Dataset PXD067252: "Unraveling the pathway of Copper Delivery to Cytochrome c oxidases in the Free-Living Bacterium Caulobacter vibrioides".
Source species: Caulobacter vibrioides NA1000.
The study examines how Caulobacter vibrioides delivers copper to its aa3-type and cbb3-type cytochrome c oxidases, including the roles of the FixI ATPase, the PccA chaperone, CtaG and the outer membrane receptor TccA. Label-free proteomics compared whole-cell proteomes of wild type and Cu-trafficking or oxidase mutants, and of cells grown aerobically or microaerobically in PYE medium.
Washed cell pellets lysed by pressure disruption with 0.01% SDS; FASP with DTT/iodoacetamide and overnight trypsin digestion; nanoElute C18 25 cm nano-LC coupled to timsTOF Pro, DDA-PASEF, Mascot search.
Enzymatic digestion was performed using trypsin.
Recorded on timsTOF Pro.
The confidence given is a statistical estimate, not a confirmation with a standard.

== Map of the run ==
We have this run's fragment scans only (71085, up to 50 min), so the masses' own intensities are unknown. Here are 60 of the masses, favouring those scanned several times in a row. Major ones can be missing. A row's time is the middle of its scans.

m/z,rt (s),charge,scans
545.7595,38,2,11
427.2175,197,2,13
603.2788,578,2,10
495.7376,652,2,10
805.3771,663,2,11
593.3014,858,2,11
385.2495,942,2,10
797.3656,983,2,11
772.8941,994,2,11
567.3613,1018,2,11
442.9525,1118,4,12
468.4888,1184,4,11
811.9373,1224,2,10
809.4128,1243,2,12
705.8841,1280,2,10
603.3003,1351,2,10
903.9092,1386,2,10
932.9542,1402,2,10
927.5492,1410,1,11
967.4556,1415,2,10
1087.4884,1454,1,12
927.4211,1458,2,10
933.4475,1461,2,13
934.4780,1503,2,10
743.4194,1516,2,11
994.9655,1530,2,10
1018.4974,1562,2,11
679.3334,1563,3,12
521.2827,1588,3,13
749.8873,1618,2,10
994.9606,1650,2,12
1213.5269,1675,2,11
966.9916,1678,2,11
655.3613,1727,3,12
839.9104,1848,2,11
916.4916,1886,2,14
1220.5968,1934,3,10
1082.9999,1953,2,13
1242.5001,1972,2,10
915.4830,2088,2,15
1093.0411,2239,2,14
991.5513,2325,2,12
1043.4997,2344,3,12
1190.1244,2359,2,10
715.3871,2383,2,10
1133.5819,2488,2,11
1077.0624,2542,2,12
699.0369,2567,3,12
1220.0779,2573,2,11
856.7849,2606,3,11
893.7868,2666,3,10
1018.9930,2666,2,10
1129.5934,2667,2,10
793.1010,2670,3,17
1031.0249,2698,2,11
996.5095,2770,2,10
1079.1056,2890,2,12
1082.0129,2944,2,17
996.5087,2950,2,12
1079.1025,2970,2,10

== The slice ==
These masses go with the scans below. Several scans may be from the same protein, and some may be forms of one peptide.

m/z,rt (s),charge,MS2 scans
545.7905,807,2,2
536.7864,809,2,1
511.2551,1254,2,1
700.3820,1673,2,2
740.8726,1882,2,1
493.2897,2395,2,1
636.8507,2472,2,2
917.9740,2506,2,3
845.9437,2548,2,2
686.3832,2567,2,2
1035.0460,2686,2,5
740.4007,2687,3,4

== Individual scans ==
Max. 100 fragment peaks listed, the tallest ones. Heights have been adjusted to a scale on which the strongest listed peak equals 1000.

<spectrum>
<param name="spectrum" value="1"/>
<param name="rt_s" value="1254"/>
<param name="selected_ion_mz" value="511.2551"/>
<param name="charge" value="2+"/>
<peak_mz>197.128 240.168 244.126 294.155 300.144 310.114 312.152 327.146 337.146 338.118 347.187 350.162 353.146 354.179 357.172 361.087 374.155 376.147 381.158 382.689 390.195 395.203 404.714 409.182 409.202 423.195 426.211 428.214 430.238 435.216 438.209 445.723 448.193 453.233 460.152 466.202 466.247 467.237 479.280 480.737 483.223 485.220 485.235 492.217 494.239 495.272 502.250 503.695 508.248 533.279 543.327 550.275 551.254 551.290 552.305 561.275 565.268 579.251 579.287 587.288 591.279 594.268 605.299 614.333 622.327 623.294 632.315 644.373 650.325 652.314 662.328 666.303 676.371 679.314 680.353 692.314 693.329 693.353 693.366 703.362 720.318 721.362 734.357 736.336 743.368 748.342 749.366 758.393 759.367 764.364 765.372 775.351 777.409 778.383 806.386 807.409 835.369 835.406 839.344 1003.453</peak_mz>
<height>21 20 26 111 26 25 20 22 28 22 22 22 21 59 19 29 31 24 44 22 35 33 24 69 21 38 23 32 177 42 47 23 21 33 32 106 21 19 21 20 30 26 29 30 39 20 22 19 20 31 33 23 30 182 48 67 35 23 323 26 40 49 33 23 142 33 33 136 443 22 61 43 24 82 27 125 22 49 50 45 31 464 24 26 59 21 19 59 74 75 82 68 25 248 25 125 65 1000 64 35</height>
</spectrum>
Potential peptides:
* GVHDGLAAGGPA (prob. 0.99)
Protein: Inositol ABC transporter, periplasmic inositol-binding protein IbpA (ibpA, A0A0H3C834)
Ion assignments:
* 835.406 = b10
* 721.362 = b8
* 650.325 = b7
* 579.287 = b6
* 778.383 = b9
* 551.290 = a6
* 622.327 = a7
* 807.409 = a10
* 294.155 = b3
* 466.202 = b5
* 409.182 = b4
* 561.275 = b6-H2O
* 693.366 = a8
* 438.209 = a5
* 423.195 = internal HDGL
* 632.315 = b7-H2O
* 244.126 = y3
* 310.114 = internal HDG
* 502.250 = prec-H2O²⁺
* 409.202 = b10-H2O²⁺
* 448.193 = b5-H2O

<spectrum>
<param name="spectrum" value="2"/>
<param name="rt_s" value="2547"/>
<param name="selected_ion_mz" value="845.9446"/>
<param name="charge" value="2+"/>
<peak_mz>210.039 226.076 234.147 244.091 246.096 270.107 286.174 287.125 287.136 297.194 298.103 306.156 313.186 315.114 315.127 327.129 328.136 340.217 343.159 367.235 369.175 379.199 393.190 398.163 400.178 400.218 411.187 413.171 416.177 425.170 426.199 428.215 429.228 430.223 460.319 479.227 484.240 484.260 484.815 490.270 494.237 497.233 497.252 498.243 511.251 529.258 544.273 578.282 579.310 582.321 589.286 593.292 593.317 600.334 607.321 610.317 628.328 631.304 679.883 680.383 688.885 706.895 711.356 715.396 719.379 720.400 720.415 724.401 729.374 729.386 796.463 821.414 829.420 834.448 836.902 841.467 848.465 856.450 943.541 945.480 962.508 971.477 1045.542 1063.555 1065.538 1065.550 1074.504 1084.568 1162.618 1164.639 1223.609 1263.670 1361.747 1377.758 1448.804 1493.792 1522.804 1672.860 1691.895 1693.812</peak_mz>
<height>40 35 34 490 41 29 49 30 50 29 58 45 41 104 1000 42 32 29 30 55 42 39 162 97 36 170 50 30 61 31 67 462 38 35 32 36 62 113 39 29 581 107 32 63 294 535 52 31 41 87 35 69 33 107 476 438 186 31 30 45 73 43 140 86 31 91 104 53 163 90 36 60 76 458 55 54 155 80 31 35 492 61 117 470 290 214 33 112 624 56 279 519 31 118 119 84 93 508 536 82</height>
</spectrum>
Potential peptides:
* DQALTVTQNILTSMR (prob. 0.99)
Protein: Inositol ABC transporter, periplasmic inositol-binding protein IbpA (ibpA, A0A0H3C834)
Ion assignments:
* 315.127 = b3
* 1162.618 = y10
* 494.237 = y4
* 529.258 = b5
* 1263.670 = y11
* 962.508 = y8
* 244.091 = b2
* 607.321 = y5
* 1063.555 = y9
* 428.215 = b4
* 834.448 = y7
* 610.317 = b6-H2O
* 511.251 = b5-H2O
* 628.328 = b6
* 400.218 = a4
* 729.374 = b7
* 393.190 = y3
* 711.356 = b7-H2O
* 1045.542 = y9-H2O
* 1084.568 = b10
* 600.334 = a6
* 720.400 = y6
* 715.396 = y13-H2O²⁺
* 688.885 = y12²⁺
* 971.477 = b9
* 298.103 = b3-NH3
* 724.401 = y13²⁺
* 287.136 = a3
* 411.187 = b4-NH3
* 286.174 = internal ALT
* 306.156 = y2
* 680.383 = y12-H2O²⁺+i
* 313.186 = internal QAL
* 945.480 = y8-NH3
* 679.883 = y12-H2O²⁺

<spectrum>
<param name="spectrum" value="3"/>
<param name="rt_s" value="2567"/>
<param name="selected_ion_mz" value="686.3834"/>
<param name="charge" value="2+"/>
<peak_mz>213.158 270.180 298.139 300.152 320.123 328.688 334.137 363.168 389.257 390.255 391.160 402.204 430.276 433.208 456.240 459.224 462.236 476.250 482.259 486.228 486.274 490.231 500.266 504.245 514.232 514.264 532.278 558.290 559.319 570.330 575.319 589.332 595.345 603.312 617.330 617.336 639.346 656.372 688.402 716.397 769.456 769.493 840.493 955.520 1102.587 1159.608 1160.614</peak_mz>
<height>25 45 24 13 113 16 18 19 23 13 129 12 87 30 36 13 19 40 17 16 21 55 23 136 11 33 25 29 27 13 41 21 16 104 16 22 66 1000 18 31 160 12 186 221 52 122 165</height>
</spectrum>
Potential peptides:
* VIGFDAIPEALAR (prob. 0.99)
Protein: Inositol ABC transporter, periplasmic inositol-binding protein IbpA (ibpA, A0A0H3C834)
Ion assignments:
* 656.372 = y6
* 955.520 = y9
* 840.493 = y8
* 1160.614 = y11+i
* 769.456 = y7
* 391.160 = internal GFDA
* 1159.608 = y11
* 320.123 = internal GFD
* 603.312 = b6
* 430.276 = y4
* 639.346 = y6-NH3
* 1102.587 = y10
* 270.180 = b3
* 575.319 = a6
* 514.264 = b5-H2O
* 716.397 = b7
* 433.208 = internal IGFD
* 559.319 = y5
* 532.278 = b5
* 213.158 = b2
* 298.139 = internal PEA
* 334.137 = internal FDA
* 688.402 = a7
* 482.259 = internal PEALA
* 328.688 = y6²⁺
* 300.152 = internal DAI

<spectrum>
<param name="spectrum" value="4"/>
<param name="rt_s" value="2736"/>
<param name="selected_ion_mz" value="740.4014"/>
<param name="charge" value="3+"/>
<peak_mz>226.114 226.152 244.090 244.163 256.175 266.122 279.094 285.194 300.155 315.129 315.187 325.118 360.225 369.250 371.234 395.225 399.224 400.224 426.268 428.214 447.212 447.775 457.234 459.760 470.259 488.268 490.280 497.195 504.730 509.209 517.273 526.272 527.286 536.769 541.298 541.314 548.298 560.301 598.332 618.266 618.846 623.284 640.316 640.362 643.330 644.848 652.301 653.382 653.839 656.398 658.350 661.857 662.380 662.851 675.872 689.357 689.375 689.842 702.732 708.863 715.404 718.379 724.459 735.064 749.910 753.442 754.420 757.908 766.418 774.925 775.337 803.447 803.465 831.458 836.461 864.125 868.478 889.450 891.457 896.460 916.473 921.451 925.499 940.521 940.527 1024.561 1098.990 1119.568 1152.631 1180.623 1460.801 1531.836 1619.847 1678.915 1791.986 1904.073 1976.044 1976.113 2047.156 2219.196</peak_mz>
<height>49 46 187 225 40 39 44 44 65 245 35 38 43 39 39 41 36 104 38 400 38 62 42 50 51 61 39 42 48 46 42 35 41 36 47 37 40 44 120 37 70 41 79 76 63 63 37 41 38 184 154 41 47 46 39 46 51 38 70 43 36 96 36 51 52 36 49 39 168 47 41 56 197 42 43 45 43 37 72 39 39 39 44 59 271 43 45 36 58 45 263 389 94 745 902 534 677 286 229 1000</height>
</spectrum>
Potential peptides:
* DGAALLFAHGLNVHFGLIEPK (prob. 0.99)
Protein: Ketol-acid reductoisomerase (NADP(+)) (ilvC, B8GXW2)
Ion assignments:
* 2219.196 = prec
* 1791.986 = y16
* 1678.915 = y15
* 1976.044 = b19
* 428.214 = b5
* 1531.836 = y14
* 1976.113 = y18
* 940.527 = y8
* 1460.801 = y13
* 315.129 = b4
* 2047.156 = y19
* 244.163 = y2
* 803.465 = y7
* 244.090 = b3
* 656.398 = y6
* 766.418 = y14²⁺
* 541.298 = b6
* 662.380 = y12²⁺
* 1180.623 = b12
* 708.863 = b14²⁺
* 369.250 = internal AALL
* 757.908 = y14-NH3²⁺
* 896.460 = b9

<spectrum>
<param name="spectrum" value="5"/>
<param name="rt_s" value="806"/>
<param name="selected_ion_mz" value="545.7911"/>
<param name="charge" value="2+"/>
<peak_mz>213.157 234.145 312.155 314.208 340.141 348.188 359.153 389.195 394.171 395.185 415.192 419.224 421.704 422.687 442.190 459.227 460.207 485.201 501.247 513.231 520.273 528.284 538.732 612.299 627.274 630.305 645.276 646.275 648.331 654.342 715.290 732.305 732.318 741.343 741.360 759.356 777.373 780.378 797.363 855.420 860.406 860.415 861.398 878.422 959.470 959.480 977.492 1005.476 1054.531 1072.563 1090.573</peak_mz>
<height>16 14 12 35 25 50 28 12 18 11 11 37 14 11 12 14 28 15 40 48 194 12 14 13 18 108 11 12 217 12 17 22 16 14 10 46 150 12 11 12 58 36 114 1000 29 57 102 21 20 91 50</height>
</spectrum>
Potential peptides:
* IVTEQTANSK (prob. 0.99)
Protein: Inositol ABC transporter, periplasmic inositol-binding protein IbpA (ibpA, A0A0H3C834)
Ion assignments:
* 878.422 = y8
* 648.331 = y6
* 520.273 = y5
* 777.373 = y7
* 861.398 = y8-NH3
* 977.492 = y9
* 959.480 = y9-H2O
* 1090.573 = prec
* 348.188 = y3
* 759.356 = y7-H2O
* 419.224 = y4
* 860.415 = y8-H2O
* 314.208 = b3
* 359.153 = internal TEQ
* 460.207 = internal TEQT
* 213.157 = b2
* 234.145 = y2
* 389.195 = y7²⁺
* 654.342 = b6-H2O
* 415.192 = internal QTAN

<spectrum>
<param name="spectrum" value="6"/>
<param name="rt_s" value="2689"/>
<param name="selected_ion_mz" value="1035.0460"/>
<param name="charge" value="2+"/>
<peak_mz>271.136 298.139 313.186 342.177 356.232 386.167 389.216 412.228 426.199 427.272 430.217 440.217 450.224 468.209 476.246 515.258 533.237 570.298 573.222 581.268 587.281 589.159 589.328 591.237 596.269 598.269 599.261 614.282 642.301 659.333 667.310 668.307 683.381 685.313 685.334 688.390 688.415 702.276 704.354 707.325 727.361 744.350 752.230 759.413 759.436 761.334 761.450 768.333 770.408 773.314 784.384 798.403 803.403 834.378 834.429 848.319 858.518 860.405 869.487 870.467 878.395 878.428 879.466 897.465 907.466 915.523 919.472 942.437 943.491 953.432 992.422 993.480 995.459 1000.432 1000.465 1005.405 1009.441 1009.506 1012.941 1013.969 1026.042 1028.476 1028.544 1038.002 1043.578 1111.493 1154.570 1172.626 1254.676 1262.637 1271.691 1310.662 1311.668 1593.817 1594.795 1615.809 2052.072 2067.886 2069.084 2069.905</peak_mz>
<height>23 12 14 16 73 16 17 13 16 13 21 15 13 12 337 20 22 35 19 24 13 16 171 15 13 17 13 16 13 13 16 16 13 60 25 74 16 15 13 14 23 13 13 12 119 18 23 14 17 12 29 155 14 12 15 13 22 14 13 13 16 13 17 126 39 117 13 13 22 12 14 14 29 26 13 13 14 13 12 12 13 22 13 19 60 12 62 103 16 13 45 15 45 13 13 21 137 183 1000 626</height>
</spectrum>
Potential peptides:
* ALAGAADDLVEQGVAVISVDR (prob. 0.99)
Protein: Inositol ABC transporter, periplasmic inositol-binding protein IbpA (ibpA, A0A0H3C834)
Ion assignments:
* 2069.084 = prec
* 476.246 = y4
* 589.328 = y5
* 798.403 = b9
* 897.465 = b10
* 759.436 = y7
* 915.523 = y9
* 1172.626 = y11
* 688.390 = y6
* 1154.570 = b12
* 685.313 = b8
* 1043.578 = y10
* 1271.691 = y12
* 907.466 = y18²⁺
* 389.216 = y3
* 879.466 = b10-H2O
* 667.310 = b8-H2O
* 1254.676 = y12-NH3
* 834.429 = y16-H2O²⁺
* 1310.662 = b14
* 313.186 = b4
* 1026.042 = prec-H2O²⁺

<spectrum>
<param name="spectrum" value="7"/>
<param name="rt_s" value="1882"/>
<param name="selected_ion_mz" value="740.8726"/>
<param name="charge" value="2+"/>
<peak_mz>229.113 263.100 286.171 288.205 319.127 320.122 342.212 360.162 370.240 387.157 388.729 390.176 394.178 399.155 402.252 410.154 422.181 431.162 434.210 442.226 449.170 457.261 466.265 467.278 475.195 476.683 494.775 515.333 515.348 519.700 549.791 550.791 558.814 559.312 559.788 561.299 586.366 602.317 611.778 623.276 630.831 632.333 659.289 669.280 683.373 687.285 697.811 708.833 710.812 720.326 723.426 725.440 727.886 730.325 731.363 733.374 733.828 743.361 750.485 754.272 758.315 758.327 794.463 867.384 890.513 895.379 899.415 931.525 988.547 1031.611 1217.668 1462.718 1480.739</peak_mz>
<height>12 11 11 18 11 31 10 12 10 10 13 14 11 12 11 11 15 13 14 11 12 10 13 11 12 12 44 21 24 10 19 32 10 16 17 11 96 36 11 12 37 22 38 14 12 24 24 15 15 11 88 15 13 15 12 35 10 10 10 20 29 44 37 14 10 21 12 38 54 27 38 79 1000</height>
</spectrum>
Potential peptides:
* GYGSQGHAHALNLR (prob. 0.99)
Protein: Ketol-acid reductoisomerase (NADP(+)) (ilvC, B8GXW2)
Ion assignments:
* 1480.739 = prec
* 586.366 = y5
* 723.426 = y6
* 988.547 = y9
* 494.775 = y9²⁺
* 758.327 = b8
* 931.525 = y8
* 659.289 = a7
* 794.463 = y7
* 630.831 = y12²⁺
* 602.317 = y11²⁺
* 687.285 = b7
* 515.333 = y4
* 895.379 = b9
* 288.205 = y2
* 730.325 = a8
* 669.280 = b7-H2O
* 867.384 = a9
* 466.265 = y8²⁺
* 475.195 = b5-H2O
* 402.252 = y3
* 558.814 = y10²⁺

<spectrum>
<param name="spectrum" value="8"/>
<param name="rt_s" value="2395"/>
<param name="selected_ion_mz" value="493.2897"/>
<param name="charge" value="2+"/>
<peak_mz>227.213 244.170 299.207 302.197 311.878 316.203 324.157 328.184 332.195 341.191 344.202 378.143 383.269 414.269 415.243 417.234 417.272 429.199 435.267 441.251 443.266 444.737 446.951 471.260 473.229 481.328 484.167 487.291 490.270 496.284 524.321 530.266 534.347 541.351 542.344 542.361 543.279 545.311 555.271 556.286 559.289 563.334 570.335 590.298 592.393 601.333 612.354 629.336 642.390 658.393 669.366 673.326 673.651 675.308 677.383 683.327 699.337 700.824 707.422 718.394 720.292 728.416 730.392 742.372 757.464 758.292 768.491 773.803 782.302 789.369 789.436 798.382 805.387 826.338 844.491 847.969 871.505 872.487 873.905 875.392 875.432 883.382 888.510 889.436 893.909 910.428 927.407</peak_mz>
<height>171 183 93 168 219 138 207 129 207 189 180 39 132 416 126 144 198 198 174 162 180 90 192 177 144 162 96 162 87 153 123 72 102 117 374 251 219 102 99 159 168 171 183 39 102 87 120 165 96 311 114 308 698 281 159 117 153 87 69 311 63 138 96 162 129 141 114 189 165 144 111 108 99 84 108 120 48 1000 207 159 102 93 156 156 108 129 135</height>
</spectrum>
Potential peptides:
* IDVLMVAPK (prob. 0.99)
Protein: Ketol-acid reductoisomerase (NADP(+)) (ilvC, B8GXW2)
Ion assignments:
* 872.487 = y8
* 414.269 = y4
* 658.393 = y6
* 244.170 = y2
* 328.184 = b3
* 757.464 = y7
* 545.311 = y5

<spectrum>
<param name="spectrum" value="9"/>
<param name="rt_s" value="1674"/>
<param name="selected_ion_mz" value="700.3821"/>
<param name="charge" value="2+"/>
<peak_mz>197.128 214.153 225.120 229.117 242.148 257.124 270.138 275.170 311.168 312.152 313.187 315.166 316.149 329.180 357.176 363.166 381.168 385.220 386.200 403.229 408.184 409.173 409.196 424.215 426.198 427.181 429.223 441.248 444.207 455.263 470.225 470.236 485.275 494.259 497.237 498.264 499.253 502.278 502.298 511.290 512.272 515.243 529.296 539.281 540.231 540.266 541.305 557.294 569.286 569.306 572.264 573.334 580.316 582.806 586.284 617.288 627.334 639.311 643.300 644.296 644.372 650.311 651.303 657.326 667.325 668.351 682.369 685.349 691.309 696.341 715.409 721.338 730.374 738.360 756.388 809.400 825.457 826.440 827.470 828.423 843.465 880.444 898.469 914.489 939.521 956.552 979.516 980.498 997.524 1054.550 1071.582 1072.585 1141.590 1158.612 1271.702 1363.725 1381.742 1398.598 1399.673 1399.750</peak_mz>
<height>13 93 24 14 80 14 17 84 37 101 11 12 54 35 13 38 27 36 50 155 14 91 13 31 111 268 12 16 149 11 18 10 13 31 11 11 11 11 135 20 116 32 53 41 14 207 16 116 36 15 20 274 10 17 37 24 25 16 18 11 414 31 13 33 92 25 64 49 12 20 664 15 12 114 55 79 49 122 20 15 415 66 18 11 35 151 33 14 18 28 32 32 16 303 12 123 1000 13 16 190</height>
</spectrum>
Potential peptides:
* QISDLQAAAVQGAK (prob. 0.99)
Protein: Inositol ABC transporter, periplasmic inositol-binding protein IbpA (ibpA, A0A0H3C834)
Ion assignments:
* 715.409 = y8
* 843.465 = y9
* 644.372 = y7
* 1158.612 = y12
* 573.334 = y6
* 427.181 = b4-NH3
* 540.266 = b5-NH3
* 1399.750 = prec
* 403.229 = y4
* 956.552 = y10
* 444.207 = b4
* 502.298 = y5
* 826.440 = y9-NH3
* 557.294 = b5
* 426.198 = b4-H2O
* 312.152 = b3-NH3
* 214.153 = a2
* 275.170 = y3
* 242.148 = b2
* 809.400 = b8-H2O
* 880.444 = b9-H2O
* 756.388 = b7
* 316.149 = internal ISD
* 529.296 = a5
* 386.200 = y4-NH3
* 685.349 = b6
* 539.281 = b5-H2O
* 311.168 = b3-H2O
* 385.220 = y4-H2O
* 939.521 = y10-NH3
* 329.180 = b3
* 979.516 = b10-H2O
* 1072.585 = y11+i
* 1071.582 = y11
* 1054.550 = y11-NH3
* 627.334 = y7-NH3
* 225.120 = b2-NH3
* 997.524 = b10
* 898.469 = b9
* 1141.590 = y12-NH3
* 980.498 = b10-NH3
* 257.124 = internal QGA
* 229.117 = internal DL
* 357.176 = internal DLQ
* 485.275 = y5-NH3
* 1271.702 = y13
* 313.187 = internal LQA

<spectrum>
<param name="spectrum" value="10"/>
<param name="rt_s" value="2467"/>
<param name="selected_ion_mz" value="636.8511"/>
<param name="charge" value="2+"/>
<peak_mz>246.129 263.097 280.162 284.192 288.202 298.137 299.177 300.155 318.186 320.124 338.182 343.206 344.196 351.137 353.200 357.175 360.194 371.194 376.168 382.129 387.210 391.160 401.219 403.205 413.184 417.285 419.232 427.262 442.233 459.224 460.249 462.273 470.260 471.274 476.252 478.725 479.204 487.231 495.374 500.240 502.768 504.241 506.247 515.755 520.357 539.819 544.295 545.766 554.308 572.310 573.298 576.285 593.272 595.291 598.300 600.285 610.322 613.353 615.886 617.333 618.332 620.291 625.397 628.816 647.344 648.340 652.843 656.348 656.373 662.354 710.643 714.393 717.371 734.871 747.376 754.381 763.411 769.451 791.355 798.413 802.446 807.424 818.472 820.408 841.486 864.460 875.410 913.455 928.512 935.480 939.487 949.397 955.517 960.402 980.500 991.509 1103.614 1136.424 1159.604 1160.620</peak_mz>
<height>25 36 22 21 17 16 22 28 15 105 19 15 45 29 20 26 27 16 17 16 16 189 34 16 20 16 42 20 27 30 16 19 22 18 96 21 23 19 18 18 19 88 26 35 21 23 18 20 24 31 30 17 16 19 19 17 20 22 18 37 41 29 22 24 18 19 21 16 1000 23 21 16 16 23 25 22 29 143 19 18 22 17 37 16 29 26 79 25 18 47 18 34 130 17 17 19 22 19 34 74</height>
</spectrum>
Potential peptides:
* IGFDAIPEALAR (prob. 0.30)
Protein: Inositol ABC transporter, periplasmic inositol-binding protein IbpA (ibpA, A0A0H3C834), if the peptide is right
Ion assignments:
* 656.373 = y6
* 391.160 = internal GFDA
* 769.451 = y7
* 955.517 = y9
* 320.124 = internal GFD
* 476.252 = a5
* 504.241 = b5
* 617.333 = b6
* 1159.604 = y11
* 300.155 = internal DAI
* 298.137 = internal PEA
* 714.393 = b7
* 318.186 = b3

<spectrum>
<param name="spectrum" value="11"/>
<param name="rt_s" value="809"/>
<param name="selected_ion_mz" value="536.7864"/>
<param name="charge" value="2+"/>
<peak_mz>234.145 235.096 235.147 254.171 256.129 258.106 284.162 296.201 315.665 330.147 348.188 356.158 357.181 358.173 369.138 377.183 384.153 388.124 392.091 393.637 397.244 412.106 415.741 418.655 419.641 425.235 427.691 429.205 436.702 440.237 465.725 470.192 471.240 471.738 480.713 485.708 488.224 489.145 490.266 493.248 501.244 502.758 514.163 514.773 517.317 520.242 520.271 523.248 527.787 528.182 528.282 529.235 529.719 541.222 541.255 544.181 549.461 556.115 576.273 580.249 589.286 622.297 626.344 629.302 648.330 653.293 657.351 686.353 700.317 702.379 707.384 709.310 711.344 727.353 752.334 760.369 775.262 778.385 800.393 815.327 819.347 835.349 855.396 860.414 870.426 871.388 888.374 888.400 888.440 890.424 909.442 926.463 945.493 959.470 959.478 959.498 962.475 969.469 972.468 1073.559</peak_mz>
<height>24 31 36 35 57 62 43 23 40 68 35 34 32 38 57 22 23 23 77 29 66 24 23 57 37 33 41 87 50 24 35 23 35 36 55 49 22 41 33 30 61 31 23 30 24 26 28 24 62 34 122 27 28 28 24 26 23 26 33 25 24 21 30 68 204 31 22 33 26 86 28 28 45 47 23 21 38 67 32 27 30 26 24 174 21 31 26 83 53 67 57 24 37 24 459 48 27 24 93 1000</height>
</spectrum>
Compared with scan 5, the neutral mass is about 18.01 Da lighter. The peaks in common include that scan's y2, y3, y5 and y6. Moved by the same mass: that scan's b3 to 296.201, y8 to 860.414, y9 to 959.478.
Potential peptides:
* IVT[Dehydrated]EQTANSK (prob. 0.60)
* IVTE[Dehydrated]QTANSK (prob. 0.30)
Protein: Inositol ABC transporter, periplasmic inositol-binding protein IbpA (ibpA, A0A0H3C834)
Ion assignments (top candidate):
* 959.478 = y9
* 648.330 = y6
* 860.414 = y8
* 528.282 = prec-NH3²⁺
* 397.244 = a4
* 527.787 = prec-H2O²⁺
* 909.442 = b9-NH3
* 315.665 = y6-H2O²⁺
* 471.738 = y9-NH3²⁺
* 348.188 = y3
* 471.240 = y9-H2O²⁺
* 425.235 = b4
* 707.384 = b7-H2O
* 520.271 = y5
* 234.145 = y2
* 926.463 = b9
* 296.201 = b3

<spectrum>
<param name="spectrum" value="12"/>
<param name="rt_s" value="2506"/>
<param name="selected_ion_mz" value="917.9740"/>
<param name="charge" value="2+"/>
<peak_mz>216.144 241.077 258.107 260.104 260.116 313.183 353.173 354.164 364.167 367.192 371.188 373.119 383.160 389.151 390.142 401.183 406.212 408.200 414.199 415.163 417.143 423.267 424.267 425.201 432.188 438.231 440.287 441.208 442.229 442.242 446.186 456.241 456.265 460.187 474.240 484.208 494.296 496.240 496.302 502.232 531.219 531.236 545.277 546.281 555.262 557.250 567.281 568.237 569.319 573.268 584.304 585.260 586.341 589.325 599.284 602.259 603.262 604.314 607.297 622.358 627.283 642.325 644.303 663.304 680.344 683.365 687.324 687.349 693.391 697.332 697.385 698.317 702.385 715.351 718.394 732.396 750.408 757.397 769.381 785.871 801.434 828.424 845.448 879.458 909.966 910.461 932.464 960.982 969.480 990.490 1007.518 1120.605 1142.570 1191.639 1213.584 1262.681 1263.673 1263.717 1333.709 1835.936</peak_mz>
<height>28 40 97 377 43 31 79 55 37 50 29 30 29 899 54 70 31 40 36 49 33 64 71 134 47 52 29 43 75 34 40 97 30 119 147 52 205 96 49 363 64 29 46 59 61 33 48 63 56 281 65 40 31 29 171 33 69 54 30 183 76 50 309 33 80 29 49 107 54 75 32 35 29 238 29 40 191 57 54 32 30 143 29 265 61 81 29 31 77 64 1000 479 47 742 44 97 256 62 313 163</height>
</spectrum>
Potential peptides:
* MQEIAAAIQEGAQAYLK (prob. 0.99)
Protein: K(+)-insensitive pyrophosphate-energized proton pump (hppA, Q9A8J0)
Ion assignments:
* 1007.518 = y9
* 389.151 = b3
* 1191.639 = y11
* 1120.605 = y10
* 260.104 = b2
* 502.232 = b4
* 1333.709 = y13
* 644.303 = b6
* 573.268 = b5
* 879.458 = y8
* 715.351 = b7
* 494.296 = y4
* 750.408 = y7
* 622.358 = y5
* 474.240 = a4
* 828.424 = b8
* 687.349 = a7
* 258.107 = internal QE
* 1262.681 = y12
* 627.283 = b6-NH3
* 442.229 = internal QEIA
* 697.332 = b7-H2O
* 423.267 = y3
* 990.490 = y9-NH3
* 555.262 = b5-H2O
* 693.391 = y6
* 1142.570 = b11
* 545.277 = a5
* 1213.584 = b12
* 698.317 = b7-NH3

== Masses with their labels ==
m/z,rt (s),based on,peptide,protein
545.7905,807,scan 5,IVTEQTANSK,ibpA
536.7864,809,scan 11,IVT[Dehydrated]EQTANSK (site uncertain),ibpA
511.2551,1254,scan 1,GVHDGLAAGGPA,ibpA
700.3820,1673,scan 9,QISDLQAAAVQGAK,ibpA
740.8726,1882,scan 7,GYGSQGHAHALNLR,ilvC
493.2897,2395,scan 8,IDVLMVAPK,ilvC
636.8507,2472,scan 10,IGFDAIPEALAR (only a guess),"ibpA, if the peptide is right"
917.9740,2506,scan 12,MQEIAAAIQEGAQAYLK,hppA
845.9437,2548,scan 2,DQALTVTQNILTSMR,ibpA
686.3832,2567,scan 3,VIGFDAIPEALAR,ibpA
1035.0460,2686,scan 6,ALAGAADDLVEQGVAVISVDR,ibpA
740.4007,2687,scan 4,DGAALLFAHGLNVHFGLIEPK,ilvC

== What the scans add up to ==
- Scans 1, 2, 3, 5, 6, 9 and 11: 6 peptides of Inositol ABC transporter, periplasmic inositol-binding protein IbpA (ibpA, A0A0H3C834). These scans cover residues 82-95, 106-126, 181-192, 195-204, 206-220 and 254-266 of its 326 residues. Scan 10 may belong here too.
- Scans 4, 7 and 8: 3 peptides of Ketol-acid reductoisomerase (NADP(+)) (ilvC, B8GXW2). These scans cover residues 23-36, 100-120 and 123-131 of its 339 residues.